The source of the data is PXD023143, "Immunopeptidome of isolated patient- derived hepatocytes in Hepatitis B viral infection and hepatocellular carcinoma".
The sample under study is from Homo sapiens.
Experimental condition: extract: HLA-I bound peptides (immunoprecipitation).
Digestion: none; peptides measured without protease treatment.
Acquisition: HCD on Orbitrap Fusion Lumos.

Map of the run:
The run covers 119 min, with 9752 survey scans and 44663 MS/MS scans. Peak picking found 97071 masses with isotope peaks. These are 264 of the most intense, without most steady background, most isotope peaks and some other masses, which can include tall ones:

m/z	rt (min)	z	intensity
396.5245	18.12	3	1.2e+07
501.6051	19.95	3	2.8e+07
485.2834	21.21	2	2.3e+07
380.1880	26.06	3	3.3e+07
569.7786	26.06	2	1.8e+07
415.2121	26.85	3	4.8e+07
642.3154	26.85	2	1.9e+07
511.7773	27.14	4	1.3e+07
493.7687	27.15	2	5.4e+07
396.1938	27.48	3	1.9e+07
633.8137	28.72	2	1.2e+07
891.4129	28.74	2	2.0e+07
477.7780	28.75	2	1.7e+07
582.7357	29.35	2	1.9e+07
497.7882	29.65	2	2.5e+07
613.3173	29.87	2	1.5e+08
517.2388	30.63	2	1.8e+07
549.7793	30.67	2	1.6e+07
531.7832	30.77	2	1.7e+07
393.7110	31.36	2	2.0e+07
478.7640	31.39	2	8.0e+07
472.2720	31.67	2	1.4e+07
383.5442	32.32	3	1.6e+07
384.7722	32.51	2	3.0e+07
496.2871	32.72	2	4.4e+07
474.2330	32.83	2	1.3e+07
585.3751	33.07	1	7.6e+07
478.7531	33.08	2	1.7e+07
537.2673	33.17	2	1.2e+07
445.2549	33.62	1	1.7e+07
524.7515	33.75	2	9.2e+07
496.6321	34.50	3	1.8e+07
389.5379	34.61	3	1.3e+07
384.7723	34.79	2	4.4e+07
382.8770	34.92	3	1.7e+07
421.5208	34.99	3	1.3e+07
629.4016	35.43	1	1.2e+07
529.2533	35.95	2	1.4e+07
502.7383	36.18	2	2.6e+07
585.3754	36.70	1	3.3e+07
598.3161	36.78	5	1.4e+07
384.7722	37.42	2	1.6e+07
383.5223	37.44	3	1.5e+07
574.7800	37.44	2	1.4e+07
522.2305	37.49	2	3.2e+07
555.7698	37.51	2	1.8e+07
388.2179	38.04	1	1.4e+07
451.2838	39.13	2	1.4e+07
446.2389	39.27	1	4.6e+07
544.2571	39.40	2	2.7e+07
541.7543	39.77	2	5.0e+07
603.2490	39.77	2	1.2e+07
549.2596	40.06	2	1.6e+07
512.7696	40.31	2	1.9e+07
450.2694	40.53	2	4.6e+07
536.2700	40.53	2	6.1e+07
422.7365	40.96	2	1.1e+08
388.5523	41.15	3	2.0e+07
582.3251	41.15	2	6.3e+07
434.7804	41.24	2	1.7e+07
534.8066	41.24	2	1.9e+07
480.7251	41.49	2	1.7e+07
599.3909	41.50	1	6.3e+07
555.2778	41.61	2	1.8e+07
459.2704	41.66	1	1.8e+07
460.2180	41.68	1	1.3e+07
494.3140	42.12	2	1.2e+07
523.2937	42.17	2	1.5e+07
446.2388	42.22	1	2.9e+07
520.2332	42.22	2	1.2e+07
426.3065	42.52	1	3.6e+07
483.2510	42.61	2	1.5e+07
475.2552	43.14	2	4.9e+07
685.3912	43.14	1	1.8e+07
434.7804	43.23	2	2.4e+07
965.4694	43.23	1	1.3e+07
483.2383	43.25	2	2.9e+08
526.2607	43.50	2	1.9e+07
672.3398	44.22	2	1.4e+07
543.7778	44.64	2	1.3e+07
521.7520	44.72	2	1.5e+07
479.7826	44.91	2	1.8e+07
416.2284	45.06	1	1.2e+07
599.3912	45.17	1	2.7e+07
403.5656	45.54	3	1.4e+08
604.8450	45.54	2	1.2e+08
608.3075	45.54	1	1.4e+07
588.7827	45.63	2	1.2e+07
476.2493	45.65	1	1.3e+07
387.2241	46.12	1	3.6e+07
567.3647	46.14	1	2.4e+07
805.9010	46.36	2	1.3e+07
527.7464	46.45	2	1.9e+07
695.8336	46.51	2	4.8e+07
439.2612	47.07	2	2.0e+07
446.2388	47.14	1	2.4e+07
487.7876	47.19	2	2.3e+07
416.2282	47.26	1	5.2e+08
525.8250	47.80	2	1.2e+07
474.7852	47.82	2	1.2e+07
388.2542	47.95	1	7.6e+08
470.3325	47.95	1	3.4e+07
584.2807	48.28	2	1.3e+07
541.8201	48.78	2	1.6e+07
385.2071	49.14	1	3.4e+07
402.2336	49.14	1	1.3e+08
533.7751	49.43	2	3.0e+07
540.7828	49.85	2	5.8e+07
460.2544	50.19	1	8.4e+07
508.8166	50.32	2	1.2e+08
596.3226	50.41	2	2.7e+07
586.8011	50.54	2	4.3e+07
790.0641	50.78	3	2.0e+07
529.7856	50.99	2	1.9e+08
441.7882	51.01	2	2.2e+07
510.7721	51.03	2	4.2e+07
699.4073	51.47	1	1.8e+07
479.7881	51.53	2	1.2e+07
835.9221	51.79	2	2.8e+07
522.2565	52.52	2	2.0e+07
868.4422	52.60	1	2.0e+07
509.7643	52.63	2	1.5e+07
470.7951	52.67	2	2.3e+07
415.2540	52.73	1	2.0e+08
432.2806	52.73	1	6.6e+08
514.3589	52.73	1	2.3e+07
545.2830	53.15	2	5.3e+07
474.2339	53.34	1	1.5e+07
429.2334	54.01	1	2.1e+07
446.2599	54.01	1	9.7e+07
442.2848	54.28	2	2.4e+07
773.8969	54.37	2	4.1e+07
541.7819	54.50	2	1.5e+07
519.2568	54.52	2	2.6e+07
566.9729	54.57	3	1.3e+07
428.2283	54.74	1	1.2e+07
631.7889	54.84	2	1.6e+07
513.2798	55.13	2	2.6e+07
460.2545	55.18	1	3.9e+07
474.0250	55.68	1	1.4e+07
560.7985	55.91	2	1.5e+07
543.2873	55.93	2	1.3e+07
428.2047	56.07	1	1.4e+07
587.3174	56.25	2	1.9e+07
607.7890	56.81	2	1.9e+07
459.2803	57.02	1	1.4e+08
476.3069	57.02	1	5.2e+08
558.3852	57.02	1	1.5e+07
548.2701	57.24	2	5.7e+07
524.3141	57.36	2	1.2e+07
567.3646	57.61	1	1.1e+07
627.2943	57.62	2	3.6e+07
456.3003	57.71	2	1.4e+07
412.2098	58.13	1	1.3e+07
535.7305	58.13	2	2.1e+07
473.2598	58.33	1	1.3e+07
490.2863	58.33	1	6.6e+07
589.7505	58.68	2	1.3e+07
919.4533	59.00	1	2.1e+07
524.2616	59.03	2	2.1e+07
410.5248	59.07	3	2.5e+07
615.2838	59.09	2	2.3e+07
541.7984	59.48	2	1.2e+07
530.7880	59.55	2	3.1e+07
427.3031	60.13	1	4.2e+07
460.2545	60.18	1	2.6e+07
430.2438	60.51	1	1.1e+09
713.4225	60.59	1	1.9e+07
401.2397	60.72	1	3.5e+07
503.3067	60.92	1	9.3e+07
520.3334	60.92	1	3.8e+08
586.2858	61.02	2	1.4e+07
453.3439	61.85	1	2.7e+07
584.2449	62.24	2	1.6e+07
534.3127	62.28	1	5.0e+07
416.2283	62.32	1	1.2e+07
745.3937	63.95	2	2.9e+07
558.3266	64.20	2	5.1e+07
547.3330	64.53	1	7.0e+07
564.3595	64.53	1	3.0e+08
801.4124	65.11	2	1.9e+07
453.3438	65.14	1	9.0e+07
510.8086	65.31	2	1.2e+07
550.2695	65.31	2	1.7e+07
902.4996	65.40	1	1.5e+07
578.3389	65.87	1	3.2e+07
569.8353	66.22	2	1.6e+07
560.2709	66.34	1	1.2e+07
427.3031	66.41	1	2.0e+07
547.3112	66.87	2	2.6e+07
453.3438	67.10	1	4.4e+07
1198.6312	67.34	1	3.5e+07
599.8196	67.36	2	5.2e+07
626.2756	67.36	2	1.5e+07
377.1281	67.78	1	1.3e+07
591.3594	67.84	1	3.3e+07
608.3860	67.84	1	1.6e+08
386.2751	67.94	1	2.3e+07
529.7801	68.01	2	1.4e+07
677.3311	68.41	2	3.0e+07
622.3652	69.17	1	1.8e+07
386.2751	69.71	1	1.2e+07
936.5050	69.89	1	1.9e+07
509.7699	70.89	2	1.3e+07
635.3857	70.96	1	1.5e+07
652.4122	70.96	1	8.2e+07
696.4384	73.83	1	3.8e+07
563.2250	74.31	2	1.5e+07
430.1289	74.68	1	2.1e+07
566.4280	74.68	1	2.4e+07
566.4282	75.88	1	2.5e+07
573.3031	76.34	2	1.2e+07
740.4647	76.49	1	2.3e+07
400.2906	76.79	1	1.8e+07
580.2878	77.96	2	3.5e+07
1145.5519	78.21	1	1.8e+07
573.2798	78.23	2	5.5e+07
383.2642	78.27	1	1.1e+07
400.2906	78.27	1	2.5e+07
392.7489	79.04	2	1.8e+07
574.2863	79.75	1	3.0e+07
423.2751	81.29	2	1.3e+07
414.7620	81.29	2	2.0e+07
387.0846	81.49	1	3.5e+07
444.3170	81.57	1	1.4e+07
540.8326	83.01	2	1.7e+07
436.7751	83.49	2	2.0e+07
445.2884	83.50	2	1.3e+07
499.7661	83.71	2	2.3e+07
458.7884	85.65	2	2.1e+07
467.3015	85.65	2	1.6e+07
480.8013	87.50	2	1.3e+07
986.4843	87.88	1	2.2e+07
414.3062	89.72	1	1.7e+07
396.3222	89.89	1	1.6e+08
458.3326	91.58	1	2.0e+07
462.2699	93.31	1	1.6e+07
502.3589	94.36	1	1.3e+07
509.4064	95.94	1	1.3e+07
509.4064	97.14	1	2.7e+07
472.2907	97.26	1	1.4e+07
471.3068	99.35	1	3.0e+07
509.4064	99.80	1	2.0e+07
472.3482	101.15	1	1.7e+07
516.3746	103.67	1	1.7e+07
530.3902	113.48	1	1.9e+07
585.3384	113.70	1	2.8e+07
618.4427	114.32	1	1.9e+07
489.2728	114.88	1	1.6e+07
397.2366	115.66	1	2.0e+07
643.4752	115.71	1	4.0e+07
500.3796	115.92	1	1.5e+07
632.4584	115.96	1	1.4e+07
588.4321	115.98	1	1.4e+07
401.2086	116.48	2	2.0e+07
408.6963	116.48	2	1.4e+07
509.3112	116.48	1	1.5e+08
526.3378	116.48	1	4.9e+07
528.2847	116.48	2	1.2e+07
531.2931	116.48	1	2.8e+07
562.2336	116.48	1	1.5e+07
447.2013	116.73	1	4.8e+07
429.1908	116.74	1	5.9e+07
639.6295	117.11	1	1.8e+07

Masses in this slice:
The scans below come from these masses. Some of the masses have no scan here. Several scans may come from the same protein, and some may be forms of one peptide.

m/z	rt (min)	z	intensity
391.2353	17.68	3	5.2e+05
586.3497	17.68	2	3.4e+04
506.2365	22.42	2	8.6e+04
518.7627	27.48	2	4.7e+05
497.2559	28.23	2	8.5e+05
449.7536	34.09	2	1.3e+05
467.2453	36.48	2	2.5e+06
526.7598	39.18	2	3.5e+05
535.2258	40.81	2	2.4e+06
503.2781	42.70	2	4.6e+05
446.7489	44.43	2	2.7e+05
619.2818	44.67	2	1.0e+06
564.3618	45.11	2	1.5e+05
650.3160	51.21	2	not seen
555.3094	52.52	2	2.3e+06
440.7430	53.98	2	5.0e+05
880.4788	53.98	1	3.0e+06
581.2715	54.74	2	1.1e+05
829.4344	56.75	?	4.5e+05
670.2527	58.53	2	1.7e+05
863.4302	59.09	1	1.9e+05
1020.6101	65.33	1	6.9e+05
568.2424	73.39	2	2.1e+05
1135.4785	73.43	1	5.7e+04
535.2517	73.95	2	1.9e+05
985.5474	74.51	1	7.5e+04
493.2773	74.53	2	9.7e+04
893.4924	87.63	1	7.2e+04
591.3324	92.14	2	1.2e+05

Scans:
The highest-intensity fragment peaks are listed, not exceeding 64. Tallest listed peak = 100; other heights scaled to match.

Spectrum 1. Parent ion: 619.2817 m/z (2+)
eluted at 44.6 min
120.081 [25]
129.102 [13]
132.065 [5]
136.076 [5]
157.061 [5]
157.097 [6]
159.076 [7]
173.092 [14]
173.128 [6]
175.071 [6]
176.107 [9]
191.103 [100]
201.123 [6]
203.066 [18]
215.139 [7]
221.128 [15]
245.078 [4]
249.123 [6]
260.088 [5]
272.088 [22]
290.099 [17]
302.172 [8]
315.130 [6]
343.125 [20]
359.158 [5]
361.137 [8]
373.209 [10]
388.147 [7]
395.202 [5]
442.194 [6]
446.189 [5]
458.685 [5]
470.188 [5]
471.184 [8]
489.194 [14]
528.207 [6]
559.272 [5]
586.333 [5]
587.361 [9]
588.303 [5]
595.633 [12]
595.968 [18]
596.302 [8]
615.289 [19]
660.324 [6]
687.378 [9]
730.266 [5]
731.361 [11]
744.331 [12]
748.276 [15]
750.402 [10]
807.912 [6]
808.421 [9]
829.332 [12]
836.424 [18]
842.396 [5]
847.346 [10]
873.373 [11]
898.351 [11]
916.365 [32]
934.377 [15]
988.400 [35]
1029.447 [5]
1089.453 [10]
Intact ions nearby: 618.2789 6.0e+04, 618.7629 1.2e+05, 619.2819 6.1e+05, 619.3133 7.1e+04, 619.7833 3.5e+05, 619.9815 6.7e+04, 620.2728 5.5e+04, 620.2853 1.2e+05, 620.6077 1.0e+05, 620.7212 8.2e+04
Fragment matches: -
Top candidate: unidentified
Several fragments fit a peptide of similar m/z: FTDEEGYGRY [z=2] - 249.123 is b2; 395.202 is y3; 615.289 is y5; 744.331 is y6; 873.373 is y7; 988.400 is y8; 1089.453 is y9

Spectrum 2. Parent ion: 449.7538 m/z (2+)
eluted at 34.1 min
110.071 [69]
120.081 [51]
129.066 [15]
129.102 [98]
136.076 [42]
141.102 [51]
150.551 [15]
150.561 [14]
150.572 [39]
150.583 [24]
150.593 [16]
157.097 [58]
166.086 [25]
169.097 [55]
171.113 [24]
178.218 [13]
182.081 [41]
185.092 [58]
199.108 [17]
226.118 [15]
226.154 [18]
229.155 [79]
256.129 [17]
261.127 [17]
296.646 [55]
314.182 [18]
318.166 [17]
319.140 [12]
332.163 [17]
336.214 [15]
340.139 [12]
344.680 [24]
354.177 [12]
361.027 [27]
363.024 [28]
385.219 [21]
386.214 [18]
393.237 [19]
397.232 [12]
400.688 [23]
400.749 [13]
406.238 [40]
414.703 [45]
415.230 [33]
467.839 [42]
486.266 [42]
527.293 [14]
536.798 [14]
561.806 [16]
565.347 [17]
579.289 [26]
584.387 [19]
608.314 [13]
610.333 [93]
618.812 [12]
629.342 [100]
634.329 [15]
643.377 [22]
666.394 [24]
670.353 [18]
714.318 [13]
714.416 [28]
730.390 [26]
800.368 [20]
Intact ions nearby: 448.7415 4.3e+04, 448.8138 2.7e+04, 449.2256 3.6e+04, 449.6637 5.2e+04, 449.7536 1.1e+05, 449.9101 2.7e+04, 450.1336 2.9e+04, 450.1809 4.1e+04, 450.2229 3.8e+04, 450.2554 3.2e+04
Fragment matches: 229.155 is y2 +PL; 643.377 is y7; 714.416 is y8 +A; 406.238 is y9^2+ +P; 185.092 is b2 +SP; 256.129 is b3 +A; 670.353 is b8; 397.232 is y9-H2O^2+; 157.097 is a2
Top candidate: SPAGGAKTPL
Chance of being right: 90%
Other possibilities: n/a
Source protein: Neuron navigator 1 (NAV1, Q8NEY1)

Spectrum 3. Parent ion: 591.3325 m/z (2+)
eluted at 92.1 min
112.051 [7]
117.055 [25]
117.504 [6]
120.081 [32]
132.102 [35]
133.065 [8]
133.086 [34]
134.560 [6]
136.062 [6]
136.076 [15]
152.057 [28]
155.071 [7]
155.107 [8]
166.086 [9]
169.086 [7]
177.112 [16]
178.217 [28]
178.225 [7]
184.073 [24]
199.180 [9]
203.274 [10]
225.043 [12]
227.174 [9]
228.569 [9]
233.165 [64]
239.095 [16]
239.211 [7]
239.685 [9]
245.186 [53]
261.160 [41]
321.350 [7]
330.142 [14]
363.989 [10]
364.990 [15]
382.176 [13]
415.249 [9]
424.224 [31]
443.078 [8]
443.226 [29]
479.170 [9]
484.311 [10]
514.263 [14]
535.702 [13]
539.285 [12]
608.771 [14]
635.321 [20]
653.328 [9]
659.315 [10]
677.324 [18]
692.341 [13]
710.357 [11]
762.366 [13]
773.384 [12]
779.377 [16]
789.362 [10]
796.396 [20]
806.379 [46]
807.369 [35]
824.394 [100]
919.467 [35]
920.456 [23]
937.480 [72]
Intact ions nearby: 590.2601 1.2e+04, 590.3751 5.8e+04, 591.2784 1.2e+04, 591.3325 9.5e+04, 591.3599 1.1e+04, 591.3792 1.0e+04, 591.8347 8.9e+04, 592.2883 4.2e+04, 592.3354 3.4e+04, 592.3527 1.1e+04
Fragment matches: 132.102 is y1 +L; 245.186 is y2 +L; 261.160 is b2 +IF; 424.224 is b3 +Y; 653.328 is b6 +AGT; 710.357 is b7 +G; 824.394 is b8 +N; 937.480 is b9 +L; 227.174 is y2-H2O; 635.321 is b6-H2O; 692.341 is b7-H2O; 806.379 is b8-H2O; 807.369 is b8-NH3; 919.467 is b9-H2O; 920.456 is b9-NH3; 233.165 is a2; 796.396 is a8; 330.142 is internal-GTGN; 382.176 is internal-FYA; 120.081 is Imm-F; 136.076 is Imm-Y
Top candidate: IFYAGTGNLLL
Chance of being right: 99%
Other possibilities: n/a
Source protein: Coatomer subunit alpha (COPA, P53621)

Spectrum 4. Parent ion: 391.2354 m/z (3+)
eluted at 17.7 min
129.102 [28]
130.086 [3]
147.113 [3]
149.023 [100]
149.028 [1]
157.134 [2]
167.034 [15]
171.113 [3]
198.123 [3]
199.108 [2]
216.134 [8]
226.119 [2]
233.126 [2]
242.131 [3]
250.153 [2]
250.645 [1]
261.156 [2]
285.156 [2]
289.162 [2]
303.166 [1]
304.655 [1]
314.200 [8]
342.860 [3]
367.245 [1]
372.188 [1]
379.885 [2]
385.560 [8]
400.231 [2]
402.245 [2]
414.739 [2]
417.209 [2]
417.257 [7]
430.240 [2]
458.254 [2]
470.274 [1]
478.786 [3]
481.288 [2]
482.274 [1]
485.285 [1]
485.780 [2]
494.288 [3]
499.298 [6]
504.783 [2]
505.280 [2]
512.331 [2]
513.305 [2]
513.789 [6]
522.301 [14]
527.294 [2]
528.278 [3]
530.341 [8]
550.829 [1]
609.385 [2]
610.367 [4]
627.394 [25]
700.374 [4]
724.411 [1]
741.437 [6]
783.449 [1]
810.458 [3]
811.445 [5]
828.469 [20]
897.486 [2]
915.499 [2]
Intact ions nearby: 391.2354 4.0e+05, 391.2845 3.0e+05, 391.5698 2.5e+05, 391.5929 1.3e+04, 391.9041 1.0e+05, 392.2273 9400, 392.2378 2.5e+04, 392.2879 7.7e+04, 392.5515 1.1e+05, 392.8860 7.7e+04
Fragment matches: 147.113 is y1 +K; 261.156 is y2 +N; 417.257 is y3 +R; 530.341 is y4 +L; 627.394 is y5 +P; 314.200 is y5^2+; 741.437 is y6 +N; 828.469 is y7 +S; 414.739 is y7^2+; 478.786 is y8^2+ +K; 522.301 is y9^2+ +S; 216.134 is b2 +KS; 129.102 is y1-H2O; 130.086 is y1-NH3; 400.231 is y3-NH3; 512.331 is y4-H2O; 610.367 is y5-NH3; 724.411 is y6-NH3; 810.458 is y7-H2O; 811.445 is y7-NH3; 470.274 is y8-NH3^2+; 513.789 is y9-NH3^2+; 198.123 is b2-H2O; 199.108 is b2-NH3; 527.294 is b5-H2O; 528.278 is b5-NH3; 504.783 is b9-NH3^2+; 385.560 is precursor-NH3^3+; 285.156 is internal-SKS-H2O; 303.166 is internal-SKS; 367.245 is internal-PLR; 417.209 is internal-SKSN; 481.288 is internal-NPLR
Top candidate: KSKSNPLRNK
Chance of being right: 99%
Other possibilities: n/a
Source protein: Immunoglobulin superfamily member 6 (IGSF6, O95976)

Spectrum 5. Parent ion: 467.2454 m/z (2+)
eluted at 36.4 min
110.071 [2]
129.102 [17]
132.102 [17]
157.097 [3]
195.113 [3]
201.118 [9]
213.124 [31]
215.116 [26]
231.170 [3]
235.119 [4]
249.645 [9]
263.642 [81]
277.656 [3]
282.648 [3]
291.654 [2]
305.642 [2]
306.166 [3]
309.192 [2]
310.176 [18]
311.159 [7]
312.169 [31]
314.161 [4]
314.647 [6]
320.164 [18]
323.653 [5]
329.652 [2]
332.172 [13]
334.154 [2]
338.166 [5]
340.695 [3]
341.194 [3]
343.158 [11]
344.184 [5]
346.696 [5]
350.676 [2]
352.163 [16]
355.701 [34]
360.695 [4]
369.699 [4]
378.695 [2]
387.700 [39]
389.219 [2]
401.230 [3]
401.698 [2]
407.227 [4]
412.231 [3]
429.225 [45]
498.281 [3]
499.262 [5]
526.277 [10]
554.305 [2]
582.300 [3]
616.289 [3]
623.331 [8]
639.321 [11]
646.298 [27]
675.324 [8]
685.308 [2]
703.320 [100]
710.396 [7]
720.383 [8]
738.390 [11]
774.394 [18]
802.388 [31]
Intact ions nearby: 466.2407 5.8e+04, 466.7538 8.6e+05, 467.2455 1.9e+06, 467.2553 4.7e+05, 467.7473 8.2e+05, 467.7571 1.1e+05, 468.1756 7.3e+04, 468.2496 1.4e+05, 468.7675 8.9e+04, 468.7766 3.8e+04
Fragment matches: 132.102 is y1 +L; 231.170 is y2 +V; 341.194 is b3 +SPR; 412.231 is b4 +A; 499.262 is b5 +S; 646.298 is b6 +M(ox); 323.653 is b6^2+; 703.320 is b7 +G; 352.163 is b7^2+; 802.388 is b8 +V; 401.698 is b8^2+; 582.300 is b6-CH4SO; 314.647 is b6-H2O^2+; 639.321 is b7-CH4SO; 685.308 is b7-H2O; 343.158 is b7-H2O^2+; 738.390 is b8-CH4SO; 157.097 is a2; 675.324 is a7; 774.394 is a8; 616.289 is internal-PRASM(ox)G
Top candidate: SPRASM(ox)GVL
Chance of being right: 99%
Other possibilities: n/a
Source protein: TP53-binding protein 1 (TP53BP1, Q12888)

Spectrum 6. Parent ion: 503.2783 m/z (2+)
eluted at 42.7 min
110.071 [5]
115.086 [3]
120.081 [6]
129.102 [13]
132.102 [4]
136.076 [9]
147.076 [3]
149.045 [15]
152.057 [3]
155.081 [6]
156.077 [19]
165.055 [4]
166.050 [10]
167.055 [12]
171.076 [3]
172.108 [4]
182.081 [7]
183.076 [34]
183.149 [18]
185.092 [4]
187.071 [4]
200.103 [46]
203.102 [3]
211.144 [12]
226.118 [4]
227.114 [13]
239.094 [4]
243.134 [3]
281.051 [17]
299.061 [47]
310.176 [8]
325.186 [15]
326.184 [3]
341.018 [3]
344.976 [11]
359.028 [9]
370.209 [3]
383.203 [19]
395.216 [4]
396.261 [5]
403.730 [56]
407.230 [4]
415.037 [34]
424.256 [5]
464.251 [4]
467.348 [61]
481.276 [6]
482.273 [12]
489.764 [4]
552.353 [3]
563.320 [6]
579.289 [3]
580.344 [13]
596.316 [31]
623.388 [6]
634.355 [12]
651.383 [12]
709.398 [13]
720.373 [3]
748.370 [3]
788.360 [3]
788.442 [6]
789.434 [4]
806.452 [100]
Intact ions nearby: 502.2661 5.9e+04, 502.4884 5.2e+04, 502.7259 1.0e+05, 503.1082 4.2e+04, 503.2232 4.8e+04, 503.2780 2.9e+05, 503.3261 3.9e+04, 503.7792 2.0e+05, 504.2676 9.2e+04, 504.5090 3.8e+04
Fragment matches: 156.077 is y1 +H; 227.114 is y2 +A; 326.184 is y3 +V; 383.203 is y4 +G; 482.273 is y5 +V; 596.316 is y6 +N; 709.398 is y7 +L; 806.452 is y8 +P; 403.730 is y8^2+; 200.103 is b2 +AQ; 579.289 is y6-NH3; 395.216 is y8-NH3^2+; 183.076 is b2-NH3; 172.108 is a2; 183.149 is internal-PL-CO; 211.144 is internal-PL; 226.118 is internal-QP; 325.186 is internal-PLN; 370.209 is internal-NVGV; 424.256 is internal-PLNV; 481.276 is internal-PLNVG; 580.344 is internal-PLNVGV; 110.071 is Imm-H
Top candidate: AQPLNVGVAH
Chance of being right: 99%
Other possibilities: n/a
Source protein: Homeodomain-interacting protein kinase 1 (HIPK1, Q86Z02) (or a close relative)

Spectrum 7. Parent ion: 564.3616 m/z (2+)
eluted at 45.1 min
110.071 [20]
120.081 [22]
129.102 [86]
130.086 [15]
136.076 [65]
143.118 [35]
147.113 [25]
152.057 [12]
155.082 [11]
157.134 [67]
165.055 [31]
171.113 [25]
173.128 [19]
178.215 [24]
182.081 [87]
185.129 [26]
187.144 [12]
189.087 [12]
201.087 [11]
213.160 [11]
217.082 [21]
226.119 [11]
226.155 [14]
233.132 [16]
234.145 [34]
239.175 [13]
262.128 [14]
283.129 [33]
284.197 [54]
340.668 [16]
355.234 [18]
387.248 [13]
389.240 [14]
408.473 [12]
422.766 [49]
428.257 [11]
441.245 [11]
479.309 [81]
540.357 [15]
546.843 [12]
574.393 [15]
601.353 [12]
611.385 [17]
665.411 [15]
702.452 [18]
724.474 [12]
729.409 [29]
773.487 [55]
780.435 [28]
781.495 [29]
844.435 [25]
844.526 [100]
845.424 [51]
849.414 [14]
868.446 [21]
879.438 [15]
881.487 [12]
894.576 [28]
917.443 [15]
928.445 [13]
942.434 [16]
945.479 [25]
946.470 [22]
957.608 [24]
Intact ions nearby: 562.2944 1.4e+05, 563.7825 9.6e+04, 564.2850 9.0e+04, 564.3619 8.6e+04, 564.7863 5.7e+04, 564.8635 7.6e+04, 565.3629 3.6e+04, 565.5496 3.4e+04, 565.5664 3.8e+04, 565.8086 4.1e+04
Fragment matches: 147.113 is y1 +K; 234.145 is y2 +S; 574.393 is y5 +KVI; 702.452 is y6 +Q; 773.487 is y7 +A; 387.248 is y7^2+; 844.526 is y8 +A; 422.766 is y8^2+; 957.608 is y9 +L; 479.309 is y9^2+; 171.113 is b2 +GL; 284.197 is b3 +L; 355.234 is b4 +A; 781.495 is b8; 894.576 is b9 +I; 129.102 is y1-H2O; 130.086 is y1-NH3; 143.118 is a2
Top candidate: GLLAAQKVISK
Chance of being right: 99%
Other possibilities: n/a
Source protein: NAD-dependent malic enzyme, mitochondrial (ME2, P23368)
Likely also present: ALM(ox)RLQDTY [z=2] - 182.081 is y1; 185.129 is b2; 283.129 is y2; 601.353 is b5; 729.409 is b6; 844.435 is b7; 942.434 is y7; 945.479 is b8

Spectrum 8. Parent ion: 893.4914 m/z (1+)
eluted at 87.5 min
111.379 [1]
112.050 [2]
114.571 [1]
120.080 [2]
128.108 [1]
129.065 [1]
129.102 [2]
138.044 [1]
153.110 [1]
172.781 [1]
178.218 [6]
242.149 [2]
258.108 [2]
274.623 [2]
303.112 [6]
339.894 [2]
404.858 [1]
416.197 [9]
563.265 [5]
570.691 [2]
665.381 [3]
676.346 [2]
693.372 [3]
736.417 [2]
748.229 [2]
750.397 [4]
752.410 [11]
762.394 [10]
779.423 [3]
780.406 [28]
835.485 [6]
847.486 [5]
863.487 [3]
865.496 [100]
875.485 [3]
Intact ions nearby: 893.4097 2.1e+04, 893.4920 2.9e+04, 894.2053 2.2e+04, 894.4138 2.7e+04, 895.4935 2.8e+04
Fragment matches: 780.406 is y7; 242.149 is b2 +LQ; 416.197 is b4 +AC; 563.265 is b5 +F; 676.346 is b6 +L; 129.102 is y1-H2O; 875.485 is precursor-H2O; 303.112 is internal-QAC; 120.080 is Imm-F
Top candidate: LQACFLAK
Chance of being right: 95%
Other possibilities: n/a
Source protein: Kynurenine 3-monooxygenase (KMO, O15229)

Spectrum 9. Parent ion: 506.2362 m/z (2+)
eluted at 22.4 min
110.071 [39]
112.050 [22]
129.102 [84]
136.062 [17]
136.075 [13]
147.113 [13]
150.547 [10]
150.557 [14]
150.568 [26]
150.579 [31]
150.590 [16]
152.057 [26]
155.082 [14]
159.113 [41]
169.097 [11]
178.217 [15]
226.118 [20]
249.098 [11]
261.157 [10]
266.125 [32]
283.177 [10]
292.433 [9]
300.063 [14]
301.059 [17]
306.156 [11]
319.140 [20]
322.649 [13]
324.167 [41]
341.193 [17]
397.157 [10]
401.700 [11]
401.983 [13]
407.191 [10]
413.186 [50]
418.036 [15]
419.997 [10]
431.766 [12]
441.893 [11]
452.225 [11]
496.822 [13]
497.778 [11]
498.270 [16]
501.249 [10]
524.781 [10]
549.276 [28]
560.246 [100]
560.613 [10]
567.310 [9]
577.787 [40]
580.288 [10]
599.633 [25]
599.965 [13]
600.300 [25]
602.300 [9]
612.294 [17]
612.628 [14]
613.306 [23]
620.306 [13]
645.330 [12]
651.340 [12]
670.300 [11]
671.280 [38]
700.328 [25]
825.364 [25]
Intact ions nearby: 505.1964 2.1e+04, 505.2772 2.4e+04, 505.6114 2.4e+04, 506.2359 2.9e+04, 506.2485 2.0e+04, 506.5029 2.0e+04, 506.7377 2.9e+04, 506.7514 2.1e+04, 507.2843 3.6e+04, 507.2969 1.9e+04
Fragment matches: 319.140 is y2 +HY; 560.246 is y5 +PGS; 825.364 is y7 +HQ; 413.186 is y7^2+; 324.167 is b3 +SVH; 452.225 is b4 +Q; 549.276 is b5 +P; 670.300 is y6-H2O; 671.280 is y6-NH3; 169.097 is b2-H2O; 306.156 is b3-H2O; 159.113 is a2; 110.071 is Imm-H; 136.075 is Imm-Y
Top candidate: SVHQPGSHY
Chance of being right: 99%
Other possibilities: n/a
Source protein: Cysteine-rich PDZ-binding protein (CRIPT, Q9P021)

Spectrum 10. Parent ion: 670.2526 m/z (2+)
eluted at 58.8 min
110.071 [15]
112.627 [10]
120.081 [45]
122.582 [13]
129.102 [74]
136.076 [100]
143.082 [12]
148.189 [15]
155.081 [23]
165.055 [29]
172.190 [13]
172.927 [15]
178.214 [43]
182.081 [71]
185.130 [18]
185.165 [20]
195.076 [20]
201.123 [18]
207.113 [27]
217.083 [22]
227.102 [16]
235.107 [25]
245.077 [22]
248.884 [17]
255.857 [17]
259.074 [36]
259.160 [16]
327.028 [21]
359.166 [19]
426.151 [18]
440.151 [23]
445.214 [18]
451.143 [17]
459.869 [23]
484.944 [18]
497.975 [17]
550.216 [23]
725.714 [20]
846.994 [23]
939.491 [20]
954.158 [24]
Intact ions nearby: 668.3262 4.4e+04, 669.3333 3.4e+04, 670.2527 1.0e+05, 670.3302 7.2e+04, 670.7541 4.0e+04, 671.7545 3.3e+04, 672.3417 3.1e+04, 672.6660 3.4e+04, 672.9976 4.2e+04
Fragment matches: -
Top candidate: unassigned

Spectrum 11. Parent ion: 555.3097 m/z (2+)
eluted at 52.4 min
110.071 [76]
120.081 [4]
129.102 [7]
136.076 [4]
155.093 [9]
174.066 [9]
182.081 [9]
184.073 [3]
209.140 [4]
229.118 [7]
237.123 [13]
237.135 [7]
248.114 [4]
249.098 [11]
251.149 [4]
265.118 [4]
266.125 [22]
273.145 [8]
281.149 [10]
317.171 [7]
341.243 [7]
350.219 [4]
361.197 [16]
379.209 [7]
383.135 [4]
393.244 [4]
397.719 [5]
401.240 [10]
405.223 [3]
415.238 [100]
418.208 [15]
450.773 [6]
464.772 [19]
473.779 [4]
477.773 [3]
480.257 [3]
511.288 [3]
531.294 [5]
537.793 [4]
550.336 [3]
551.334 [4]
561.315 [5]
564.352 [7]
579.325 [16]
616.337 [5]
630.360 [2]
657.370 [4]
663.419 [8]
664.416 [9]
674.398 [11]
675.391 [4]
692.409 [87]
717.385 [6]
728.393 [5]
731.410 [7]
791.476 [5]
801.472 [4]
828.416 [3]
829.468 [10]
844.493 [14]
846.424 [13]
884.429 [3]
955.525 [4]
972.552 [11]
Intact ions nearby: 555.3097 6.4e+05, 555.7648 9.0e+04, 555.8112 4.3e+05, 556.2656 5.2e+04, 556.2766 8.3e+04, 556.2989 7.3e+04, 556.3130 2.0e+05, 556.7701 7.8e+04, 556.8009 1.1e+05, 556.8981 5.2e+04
Fragment matches: 182.081 is y1 +Y; 281.149 is y2 +V; 418.208 is y3 +H; 531.294 is y4 +L; 630.360 is y5 +V; 731.410 is y6 +T; 844.493 is y7 +I; 972.552 is y8 +Q; 266.125 is b2 +HQ; 379.209 is b3 +I; 480.257 is b4 +T; 579.325 is b5 +V; 692.409 is b6 +L; 829.468 is b7 +H; 415.238 is b7^2+; 464.772 is b8^2+ +V; 955.525 is y8-NH3; 477.773 is y8-H2O^2+; 248.114 is b2-H2O; 249.098 is b2-NH3; 361.197 is b3-H2O; 561.315 is b5-H2O; 674.398 is b6-H2O; 551.334 is a5; 664.416 is a6; 801.472 is a7; 209.140 is internal-HV-CO; 237.135 is internal-HV; 251.149 is internal-LH; 350.219 is internal-VLH; 110.071 is Imm-H; 136.076 is Imm-Y
Top candidate: HQITVLHVY
Chance of being right: 99%
Other possibilities: n/a
Source protein: Very long chain fatty acid elongase 5 (ELOVL5, Q9NYP7)

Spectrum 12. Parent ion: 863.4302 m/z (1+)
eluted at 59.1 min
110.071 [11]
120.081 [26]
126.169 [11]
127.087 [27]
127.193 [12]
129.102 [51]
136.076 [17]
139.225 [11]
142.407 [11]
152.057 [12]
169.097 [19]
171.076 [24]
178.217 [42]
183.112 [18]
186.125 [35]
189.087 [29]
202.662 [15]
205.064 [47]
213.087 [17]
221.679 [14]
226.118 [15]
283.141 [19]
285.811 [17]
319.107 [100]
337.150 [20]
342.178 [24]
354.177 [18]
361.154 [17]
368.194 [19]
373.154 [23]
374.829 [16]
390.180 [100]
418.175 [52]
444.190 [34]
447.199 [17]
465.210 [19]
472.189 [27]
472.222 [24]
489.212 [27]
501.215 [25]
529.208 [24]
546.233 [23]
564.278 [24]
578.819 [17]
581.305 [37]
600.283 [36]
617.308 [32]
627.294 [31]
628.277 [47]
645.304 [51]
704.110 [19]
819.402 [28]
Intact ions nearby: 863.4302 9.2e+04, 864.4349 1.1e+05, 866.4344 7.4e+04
Fragment matches: 205.064 is b2 +GM(ox); 319.107 is b3 +N; 418.175 is b4 +V; 489.212 is b5 +A; 546.233 is b6 +G; 645.304 is b7 +V; 354.177 is b4-CH4SO; 472.189 is b5-NH3; 529.208 is b6-NH3; 581.305 is b7-CH4SO; 627.294 is b7-H2O; 628.277 is b7-NH3; 390.180 is a4; 617.308 is a7; 342.178 is internal-NVAG; 361.154 is internal-M(ox)NV
Top candidate: GM(ox)NVAGVSL
Chance of being right: 99%
Other possibilities: n/a
Source protein: L-lactate dehydrogenase A chain (LDHA, P00338)

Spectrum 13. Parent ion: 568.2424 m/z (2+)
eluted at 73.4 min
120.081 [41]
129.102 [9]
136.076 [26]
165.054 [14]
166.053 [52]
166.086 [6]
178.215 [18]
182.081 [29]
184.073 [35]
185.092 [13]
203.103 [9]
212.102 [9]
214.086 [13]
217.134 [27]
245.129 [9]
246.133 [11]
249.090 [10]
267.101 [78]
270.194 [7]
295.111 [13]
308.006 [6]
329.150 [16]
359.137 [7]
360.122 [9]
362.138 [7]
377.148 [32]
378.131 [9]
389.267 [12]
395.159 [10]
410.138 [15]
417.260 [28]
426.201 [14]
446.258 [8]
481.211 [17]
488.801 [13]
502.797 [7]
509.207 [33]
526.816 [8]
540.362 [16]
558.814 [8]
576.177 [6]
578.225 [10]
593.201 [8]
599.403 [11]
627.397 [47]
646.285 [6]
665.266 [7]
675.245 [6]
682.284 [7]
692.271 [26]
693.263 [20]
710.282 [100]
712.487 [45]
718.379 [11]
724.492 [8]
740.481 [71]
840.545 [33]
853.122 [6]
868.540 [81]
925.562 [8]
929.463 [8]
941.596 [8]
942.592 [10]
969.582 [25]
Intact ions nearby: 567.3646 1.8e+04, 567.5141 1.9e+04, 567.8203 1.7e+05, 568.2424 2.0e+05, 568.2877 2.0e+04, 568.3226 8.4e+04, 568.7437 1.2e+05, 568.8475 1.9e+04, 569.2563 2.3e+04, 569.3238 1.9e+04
Fragment matches: 182.081 is y1 +Y; 329.150 is y2 +F; 426.201 is y3 +P; 295.111 is b2 +FM(ox); 410.138 is b3 +D; 509.207 is b4 +V; 710.282 is b6 +SN; 578.225 is b5-H2O; 646.285 is b6-CH4SO; 692.271 is b6-H2O; 481.211 is a4; 682.284 is a6; 362.138 is internal-M(ox)DV; 120.081 is Imm-F; 136.076 is Imm-Y
Top candidate: FM(ox)DVSNPFY
Chance of being right: 99%
Other possibilities: n/a
Source protein: Protein polybromo-1 (PBRM1, Q86U86)
Likely also present: RLFPLIQTM(ox) [z=2] - 166.053 is y1; 267.101 is y2; 270.194 is b2; 395.159 is y3; 417.260 is b3; 627.397 is b5; 718.379 is y6; 740.481 is b6; 868.540 is b7; 969.582 is b8

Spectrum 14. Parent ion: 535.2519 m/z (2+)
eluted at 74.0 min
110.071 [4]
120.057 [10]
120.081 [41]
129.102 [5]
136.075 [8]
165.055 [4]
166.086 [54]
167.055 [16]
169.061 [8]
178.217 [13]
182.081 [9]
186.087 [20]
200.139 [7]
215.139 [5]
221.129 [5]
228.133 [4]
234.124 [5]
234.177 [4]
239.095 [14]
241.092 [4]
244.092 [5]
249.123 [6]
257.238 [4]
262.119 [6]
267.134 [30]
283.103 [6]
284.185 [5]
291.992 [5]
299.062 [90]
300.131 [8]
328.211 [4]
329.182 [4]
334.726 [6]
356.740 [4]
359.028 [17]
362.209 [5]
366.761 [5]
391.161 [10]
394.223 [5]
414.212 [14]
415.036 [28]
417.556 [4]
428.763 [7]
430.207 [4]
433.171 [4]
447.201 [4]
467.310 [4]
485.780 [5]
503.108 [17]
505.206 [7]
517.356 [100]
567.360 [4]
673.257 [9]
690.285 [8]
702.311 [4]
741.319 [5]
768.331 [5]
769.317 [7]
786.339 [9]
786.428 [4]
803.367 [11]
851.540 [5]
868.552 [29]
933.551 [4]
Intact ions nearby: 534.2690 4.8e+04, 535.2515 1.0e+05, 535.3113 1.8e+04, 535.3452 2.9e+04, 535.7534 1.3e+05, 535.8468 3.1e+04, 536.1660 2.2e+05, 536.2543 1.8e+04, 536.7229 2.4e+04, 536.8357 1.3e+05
Fragment matches: 166.086 is y1 +F; 267.134 is y2 +T; 186.087 is b2 +GQ; 300.131 is b3 +N; 447.201 is b4 +F; 690.285 is b6 +EN; 803.367 is b7 +I; 249.123 is y2-H2O; 362.209 is y3-H2O; 169.061 is b2-NH3; 283.103 is b3-NH3; 673.257 is b6-NH3; 786.339 is b7-NH3; 329.182 is internal-NIT; 391.161 is internal-NFE; 505.206 is internal-NFEN; 120.081 is Imm-F
Top candidate: GQNFENITF
Chance of being right: 99%
Other possibilities: n/a
Source protein: Rap guanine nucleotide exchange factor 6 (RAPGEF6, Q8TEU7)

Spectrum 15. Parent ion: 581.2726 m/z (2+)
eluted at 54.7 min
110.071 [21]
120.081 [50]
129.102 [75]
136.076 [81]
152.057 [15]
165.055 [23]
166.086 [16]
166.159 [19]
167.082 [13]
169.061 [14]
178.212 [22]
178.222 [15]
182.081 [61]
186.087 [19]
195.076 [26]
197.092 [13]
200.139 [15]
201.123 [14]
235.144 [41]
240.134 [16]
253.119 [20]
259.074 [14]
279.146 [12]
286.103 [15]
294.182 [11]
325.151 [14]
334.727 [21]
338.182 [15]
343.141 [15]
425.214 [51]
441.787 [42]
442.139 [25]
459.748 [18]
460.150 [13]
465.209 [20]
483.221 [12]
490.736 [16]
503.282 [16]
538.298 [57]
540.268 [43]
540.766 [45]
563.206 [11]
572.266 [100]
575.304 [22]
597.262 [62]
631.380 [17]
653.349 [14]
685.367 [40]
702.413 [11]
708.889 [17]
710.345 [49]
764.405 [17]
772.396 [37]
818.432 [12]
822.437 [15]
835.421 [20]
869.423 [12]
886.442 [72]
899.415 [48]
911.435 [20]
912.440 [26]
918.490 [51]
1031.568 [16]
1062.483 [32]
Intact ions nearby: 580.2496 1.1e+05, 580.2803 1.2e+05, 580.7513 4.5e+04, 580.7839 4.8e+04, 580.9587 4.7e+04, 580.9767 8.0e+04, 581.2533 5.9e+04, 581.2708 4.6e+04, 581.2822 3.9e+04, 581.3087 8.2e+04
Fragment matches: 182.081 is y1 +Y; 338.182 is y2 +R; 425.214 is y3 +S; 538.298 is y4 +L; 685.367 is y5 +F; 772.396 is y6 +S; 886.442 is y7 +N; 490.736 is b8^2+; 869.423 is y7-NH3; 259.074 is b2-NH3; 460.150 is b4-NH3; 572.266 is precursor-H2O^2+; 120.081 is Imm-F; 136.076 is Imm-Y
Top candidate: QM(ox)NSFLSRY
Chance of being right: 99%
Other possibilities: n/a
Source protein: Exocyst complex component 3 (EXOC3, O60645)

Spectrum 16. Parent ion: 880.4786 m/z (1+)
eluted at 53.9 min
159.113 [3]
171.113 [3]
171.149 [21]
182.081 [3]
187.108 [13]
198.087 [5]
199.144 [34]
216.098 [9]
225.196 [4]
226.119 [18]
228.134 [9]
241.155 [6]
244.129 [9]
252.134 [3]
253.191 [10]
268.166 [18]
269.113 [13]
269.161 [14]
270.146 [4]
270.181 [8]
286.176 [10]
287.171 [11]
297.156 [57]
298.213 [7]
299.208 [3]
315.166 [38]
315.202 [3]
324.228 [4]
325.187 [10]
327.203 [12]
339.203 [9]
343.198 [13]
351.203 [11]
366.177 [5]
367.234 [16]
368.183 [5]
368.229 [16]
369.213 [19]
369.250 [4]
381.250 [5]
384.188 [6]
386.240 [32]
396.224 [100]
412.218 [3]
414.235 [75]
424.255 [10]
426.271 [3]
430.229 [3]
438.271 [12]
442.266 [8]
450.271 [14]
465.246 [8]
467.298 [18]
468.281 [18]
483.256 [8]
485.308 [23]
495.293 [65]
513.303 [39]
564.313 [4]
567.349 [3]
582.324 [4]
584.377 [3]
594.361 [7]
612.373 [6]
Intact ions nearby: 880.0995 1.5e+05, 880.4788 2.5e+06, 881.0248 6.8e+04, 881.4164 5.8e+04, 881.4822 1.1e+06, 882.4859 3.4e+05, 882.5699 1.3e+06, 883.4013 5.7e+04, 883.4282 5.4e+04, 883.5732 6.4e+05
Fragment matches: 182.081 is y1 +Y; 269.113 is y2 +S; 368.183 is y3 +V; 199.144 is b2 +VV; 270.181 is b3 +A; 327.203 is b4 +G; 414.235 is b5 +S; 513.303 is b6 +V; 612.373 is b7 +V; 396.224 is b5-H2O; 495.293 is b6-H2O; 594.361 is b7-H2O; 171.149 is a2; 299.208 is a4; 386.240 is a5; 485.308 is a6; 584.377 is a7; 159.113 is internal-SV-CO; 171.113 is internal-VA; 187.108 is internal-SV; 198.087 is internal-AGS-H2O; 216.098 is internal-AGS; 226.119 is internal-GSV-H2O; 228.134 is internal-VAG; 244.129 is internal-GSV; 268.166 is internal-SVV-H2O; 286.176 is internal-SVV; 315.166 is internal-VAGS; 343.198 is internal-GSVV
Top candidate: VVAGSVVSY
Chance of being right: 99%
Other possibilities: n/a
Source protein: Transmembrane protein 141 (TMEM141, Q96I45)

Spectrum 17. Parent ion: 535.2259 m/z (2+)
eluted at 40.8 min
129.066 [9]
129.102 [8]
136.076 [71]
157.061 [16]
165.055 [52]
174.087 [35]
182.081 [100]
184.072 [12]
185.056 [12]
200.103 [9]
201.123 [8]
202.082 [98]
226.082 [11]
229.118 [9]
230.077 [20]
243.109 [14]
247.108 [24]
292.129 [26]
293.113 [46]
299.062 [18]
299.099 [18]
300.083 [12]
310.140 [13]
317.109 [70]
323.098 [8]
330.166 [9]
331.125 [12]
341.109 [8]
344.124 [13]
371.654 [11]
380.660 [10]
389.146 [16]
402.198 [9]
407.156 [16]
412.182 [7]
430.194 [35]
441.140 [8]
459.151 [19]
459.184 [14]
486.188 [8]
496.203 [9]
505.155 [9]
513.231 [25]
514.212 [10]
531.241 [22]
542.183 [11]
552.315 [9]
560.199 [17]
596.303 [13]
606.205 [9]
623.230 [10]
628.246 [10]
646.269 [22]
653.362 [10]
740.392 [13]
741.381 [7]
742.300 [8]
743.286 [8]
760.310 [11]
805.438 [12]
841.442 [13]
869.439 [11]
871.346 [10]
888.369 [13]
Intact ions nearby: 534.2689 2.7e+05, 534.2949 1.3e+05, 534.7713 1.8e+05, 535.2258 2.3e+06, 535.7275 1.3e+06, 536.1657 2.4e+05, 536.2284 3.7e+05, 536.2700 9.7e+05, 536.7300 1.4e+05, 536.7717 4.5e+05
Fragment matches: 182.081 is y1 +Y; 310.140 is y3 +AG; 202.082 is b2 +SN; 317.109 is b3 +D; 646.269 is b6 +DLT; 760.310 is b7 +N; 888.369 is b9 +AG; 292.129 is y3-H2O; 407.156 is y4-NH3; 184.072 is b2-H2O; 185.056 is b2-NH3; 299.099 is b3-H2O; 300.083 is b3-NH3; 742.300 is b7-H2O; 743.286 is b7-NH3; 871.346 is b9-NH3; 174.087 is a2; 129.066 is internal-AG; 201.123 is internal-DL-CO; 229.118 is internal-DL; 230.077 is internal-ND; 243.109 is internal-NAG; 330.166 is internal-DLT; 136.076 is Imm-Y
Top candidate: SNDDLTNAGY
Chance of being right: 60%
Other possibilities: SNDLDTNAGY, 20%
The order of two neighbouring residues is in doubt.
Source protein: BRD4-interacting chromatin-remodeling complex-associated protein-like (BICRAL, Q6AI39), if the peptide is right

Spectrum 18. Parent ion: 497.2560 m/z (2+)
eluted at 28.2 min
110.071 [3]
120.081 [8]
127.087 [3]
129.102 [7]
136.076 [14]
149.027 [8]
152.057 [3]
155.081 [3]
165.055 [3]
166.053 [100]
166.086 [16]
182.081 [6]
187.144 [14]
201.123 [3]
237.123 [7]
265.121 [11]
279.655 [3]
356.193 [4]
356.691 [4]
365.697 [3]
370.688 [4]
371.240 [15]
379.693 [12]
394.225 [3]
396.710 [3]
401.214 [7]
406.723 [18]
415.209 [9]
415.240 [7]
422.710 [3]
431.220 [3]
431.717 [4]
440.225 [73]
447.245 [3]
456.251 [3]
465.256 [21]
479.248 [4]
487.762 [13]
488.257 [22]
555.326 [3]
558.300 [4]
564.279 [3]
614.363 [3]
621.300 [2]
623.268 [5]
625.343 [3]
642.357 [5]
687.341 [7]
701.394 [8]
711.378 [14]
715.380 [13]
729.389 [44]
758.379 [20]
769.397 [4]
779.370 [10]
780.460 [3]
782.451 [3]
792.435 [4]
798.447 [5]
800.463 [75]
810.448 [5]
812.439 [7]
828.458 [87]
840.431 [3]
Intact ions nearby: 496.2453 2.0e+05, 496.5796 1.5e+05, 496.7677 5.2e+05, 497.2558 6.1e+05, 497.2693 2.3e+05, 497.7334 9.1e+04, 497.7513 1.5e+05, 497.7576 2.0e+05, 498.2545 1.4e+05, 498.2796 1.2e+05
Fragment matches: 166.053 is y1 +M(ox); 265.121 is y2 +V; 623.268 is y6; 779.370 is y7 +R; 371.240 is b3 +TIR; 555.326 is b5 +PS; 642.357 is b6 +S; 729.389 is b7 +S; 828.458 is b8 +V; 201.123 is y2-CH4SO; 711.378 is b7-H2O; 356.193 is b7-H2O^2+; 810.448 is b8-H2O; 187.144 is a2; 614.363 is a6; 701.394 is a7; 800.463 is a8; 465.256 is precursor-CH4SO^2+
Top candidate: TIRPSSSVM(ox)
Chance of being right: 99%
Other possibilities: n/a
Source protein: Tubulointerstitial nephritis antigen-like (TINAGL1, Q9GZM7)

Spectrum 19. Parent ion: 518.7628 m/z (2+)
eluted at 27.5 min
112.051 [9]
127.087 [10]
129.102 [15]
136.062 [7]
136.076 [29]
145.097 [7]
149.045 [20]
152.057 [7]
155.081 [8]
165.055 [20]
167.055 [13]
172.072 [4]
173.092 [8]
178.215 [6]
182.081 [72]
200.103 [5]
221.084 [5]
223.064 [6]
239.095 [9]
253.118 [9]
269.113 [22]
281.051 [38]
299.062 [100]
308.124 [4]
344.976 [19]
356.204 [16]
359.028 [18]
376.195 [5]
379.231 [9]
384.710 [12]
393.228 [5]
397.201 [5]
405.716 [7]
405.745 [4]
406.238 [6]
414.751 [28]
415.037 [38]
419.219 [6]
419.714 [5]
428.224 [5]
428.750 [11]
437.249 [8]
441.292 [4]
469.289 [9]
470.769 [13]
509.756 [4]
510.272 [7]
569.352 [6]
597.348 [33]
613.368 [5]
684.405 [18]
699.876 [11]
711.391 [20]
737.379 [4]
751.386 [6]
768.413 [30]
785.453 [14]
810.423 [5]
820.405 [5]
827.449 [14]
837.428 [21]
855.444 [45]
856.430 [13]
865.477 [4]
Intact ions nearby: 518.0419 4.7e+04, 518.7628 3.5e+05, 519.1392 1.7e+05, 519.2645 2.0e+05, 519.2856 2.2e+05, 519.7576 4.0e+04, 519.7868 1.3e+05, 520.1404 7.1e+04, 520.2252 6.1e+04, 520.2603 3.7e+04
Fragment matches: 182.081 is y1 +Y; 269.113 is y2 +S; 837.428 is y7; 419.219 is y7^2+; 200.103 is b2 +AQ; 356.204 is b3 +R; 469.289 is b4 +I; 597.348 is b5 +Q; 711.391 is b6 +N; 768.413 is b7 +G; 384.710 is b7^2+; 855.444 is b8 +S; 428.224 is b8^2+; 308.124 is y3-H2O; 751.386 is b7-NH3; 376.195 is b7-NH3^2+; 419.714 is b8-NH3^2+; 441.292 is a4; 569.352 is a5; 827.449 is a8; 509.756 is precursor-H2O^2+; 136.076 is Imm-Y
Top candidate: AQRIQNGSY
Chance of being right: 99%
Other possibilities: n/a
Source protein: Protein polybromo-1 (PBRM1, Q86U86)

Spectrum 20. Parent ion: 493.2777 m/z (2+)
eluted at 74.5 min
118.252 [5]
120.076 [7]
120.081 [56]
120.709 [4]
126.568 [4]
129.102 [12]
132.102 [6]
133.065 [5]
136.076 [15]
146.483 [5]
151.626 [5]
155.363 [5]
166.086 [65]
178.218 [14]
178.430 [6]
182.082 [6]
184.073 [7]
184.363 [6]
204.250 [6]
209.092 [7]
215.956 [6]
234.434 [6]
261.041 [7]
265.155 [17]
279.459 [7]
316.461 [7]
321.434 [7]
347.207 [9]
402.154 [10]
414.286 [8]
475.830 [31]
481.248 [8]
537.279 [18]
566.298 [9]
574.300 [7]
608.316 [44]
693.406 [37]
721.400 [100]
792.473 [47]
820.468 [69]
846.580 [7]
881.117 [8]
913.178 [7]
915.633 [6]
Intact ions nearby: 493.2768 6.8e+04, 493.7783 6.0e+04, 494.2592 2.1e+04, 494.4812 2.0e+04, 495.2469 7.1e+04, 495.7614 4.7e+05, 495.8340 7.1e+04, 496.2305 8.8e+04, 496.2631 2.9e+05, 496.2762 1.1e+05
Fragment matches: 166.086 is y1 +F; 265.155 is y2 +V; 209.092 is b2 +(pyro)-QP; 537.279 is b5 +ATR; 608.316 is b6 +A; 721.400 is b7 +I; 820.468 is b8 +V; 693.406 is a7; 792.473 is a8; 120.081 is Imm-F
Top candidate: (pyro)-QPATRAIVF
Chance of being right: 90%
Other possibilities: n/a
Source protein: Ribonuclease P protein subunit p25 (RPP25, Q9BUL9)

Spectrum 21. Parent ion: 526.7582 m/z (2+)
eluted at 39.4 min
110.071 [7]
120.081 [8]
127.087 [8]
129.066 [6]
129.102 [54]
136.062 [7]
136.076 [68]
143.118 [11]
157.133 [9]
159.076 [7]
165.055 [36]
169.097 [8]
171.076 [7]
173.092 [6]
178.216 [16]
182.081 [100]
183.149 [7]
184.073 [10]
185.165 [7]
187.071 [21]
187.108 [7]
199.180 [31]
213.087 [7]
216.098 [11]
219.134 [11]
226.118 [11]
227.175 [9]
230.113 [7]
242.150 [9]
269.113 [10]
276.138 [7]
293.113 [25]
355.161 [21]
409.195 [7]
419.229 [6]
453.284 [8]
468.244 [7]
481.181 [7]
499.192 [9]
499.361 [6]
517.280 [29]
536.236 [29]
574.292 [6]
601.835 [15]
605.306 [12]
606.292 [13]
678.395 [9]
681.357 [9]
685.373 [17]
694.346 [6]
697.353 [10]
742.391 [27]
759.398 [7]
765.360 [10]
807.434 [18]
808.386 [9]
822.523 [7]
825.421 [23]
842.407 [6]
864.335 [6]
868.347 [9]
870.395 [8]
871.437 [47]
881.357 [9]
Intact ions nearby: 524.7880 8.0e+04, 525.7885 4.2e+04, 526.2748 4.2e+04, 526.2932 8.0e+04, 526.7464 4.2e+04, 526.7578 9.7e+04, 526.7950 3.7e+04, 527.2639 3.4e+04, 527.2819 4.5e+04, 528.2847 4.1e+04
Fragment matches: 182.081 is y1 +Y; 536.236 is y5; 276.138 is b2 +KM(ox); 517.280 is b4 +QL; 685.373 is b6 +PA; 742.391 is b7 +G; 871.437 is b8 +E; 293.113 is y2-H2O; 453.284 is b4-CH4SO; 678.395 is b7-CH4SO; 807.434 is b8-CH4SO; 226.118 is internal-PAG; 355.161 is internal-PAGE; 136.076 is Imm-Y
Top candidate: KM(ox)QLPAGEY
Chance of being right: 99%
Other possibilities: n/a
Source protein: Vitamin K-dependent gamma-carboxylase (GGCX, P38435)

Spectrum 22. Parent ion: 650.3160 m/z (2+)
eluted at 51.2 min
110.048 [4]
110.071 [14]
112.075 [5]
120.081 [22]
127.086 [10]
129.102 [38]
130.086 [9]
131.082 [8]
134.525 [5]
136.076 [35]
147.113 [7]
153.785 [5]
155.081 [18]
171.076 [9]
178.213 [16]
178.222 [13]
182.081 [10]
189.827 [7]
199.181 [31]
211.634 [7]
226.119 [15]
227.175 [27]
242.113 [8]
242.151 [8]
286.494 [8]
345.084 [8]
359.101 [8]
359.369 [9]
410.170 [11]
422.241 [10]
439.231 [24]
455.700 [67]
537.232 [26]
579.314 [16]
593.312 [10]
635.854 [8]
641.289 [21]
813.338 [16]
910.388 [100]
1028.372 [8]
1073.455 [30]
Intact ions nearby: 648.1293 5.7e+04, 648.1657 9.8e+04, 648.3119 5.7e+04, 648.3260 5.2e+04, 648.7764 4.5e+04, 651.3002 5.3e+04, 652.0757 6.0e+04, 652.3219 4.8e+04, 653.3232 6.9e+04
Fragment matches: 182.081 is y1 +Y; 439.231 is y3 +TR; 641.289 is y5 +SD; 813.338 is y7 +GD; 910.388 is y8 +P; 455.700 is y8^2+; 1073.455 is y9 +Y; 537.232 is y9^2+; 227.175 is b2 +II; 199.181 is a2; 127.086 is internal-PG-CO; 155.081 is internal-PG; 136.076 is Imm-Y
Top candidate: IIYPGDSDTRY
Chance of being right: 99%
Other possibilities: n/a
Source protein: Immunoglobulin heavy variable 5-51 (IGHV5-51, A0A0C4DH38)

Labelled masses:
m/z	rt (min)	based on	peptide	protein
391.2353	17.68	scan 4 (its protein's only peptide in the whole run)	KSKSNPLRNK	IGSF6 (rests on one peptide)
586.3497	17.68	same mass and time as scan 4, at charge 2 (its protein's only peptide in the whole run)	KSKSNPLRNK	IGSF6 (rests on one peptide)
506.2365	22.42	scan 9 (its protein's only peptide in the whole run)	SVHQPGSHY	CRIPT (rests on one peptide)
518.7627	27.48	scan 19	AQRIQNGSY	PBRM1
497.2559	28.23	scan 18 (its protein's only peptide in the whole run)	TIRPSSSVM(ox)	TINAGL1 (rests on one peptide)
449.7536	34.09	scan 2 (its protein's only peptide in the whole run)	SPAGGAKTPL	NAV1 (rests on one peptide)
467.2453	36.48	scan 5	SPRASM(ox)GVL	TP53BP1
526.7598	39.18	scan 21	KM(ox)QLPAGEY	GGCX
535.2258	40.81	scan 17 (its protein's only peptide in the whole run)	SNDDLTNAGY (uncertain)	BICRAL, if the peptide is right (rests on one peptide)
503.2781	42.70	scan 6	AQPLNVGVAH	HIPK1 (or a close relative)
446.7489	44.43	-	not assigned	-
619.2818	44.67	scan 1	not assigned	-
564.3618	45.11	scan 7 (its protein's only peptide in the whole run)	GLLAAQKVISK	ME2 (rests on one peptide)
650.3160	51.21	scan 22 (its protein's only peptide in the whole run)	IIYPGDSDTRY	IGHV5-51 (rests on one peptide)
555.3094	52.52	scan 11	HQITVLHVY	ELOVL5
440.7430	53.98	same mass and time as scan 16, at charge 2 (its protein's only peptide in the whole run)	VVAGSVVSY	TMEM141 (rests on one peptide)
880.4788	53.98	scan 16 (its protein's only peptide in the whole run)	VVAGSVVSY	TMEM141 (rests on one peptide)
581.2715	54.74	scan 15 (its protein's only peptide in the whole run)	QM(ox)NSFLSRY	EXOC3 (rests on one peptide)
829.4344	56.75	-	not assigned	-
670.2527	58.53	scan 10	not assigned	-
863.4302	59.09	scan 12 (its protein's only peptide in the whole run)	GM(ox)NVAGVSL	LDHA (rests on one peptide)
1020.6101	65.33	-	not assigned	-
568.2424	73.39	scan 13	FM(ox)DVSNPFY	PBRM1
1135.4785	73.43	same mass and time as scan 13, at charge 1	FM(ox)DVSNPFY	PBRM1
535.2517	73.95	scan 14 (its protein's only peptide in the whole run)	GQNFENITF	RAPGEF6 (rests on one peptide)
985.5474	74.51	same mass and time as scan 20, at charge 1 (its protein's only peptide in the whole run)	(pyro)-QPATRAIVF	RPP25 (rests on one peptide)
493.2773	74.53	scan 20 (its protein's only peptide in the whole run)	(pyro)-QPATRAIVF	RPP25 (rests on one peptide)
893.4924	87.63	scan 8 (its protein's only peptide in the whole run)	LQACFLAK	KMO (rests on one peptide)
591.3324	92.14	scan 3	IFYAGTGNLLL	COPA

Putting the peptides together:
- Scans 13 and 19: 2 peptides of Protein polybromo-1 (PBRM1, Q86U86). These scans cover residues 234-242 and 379-387 of its 1689 residues.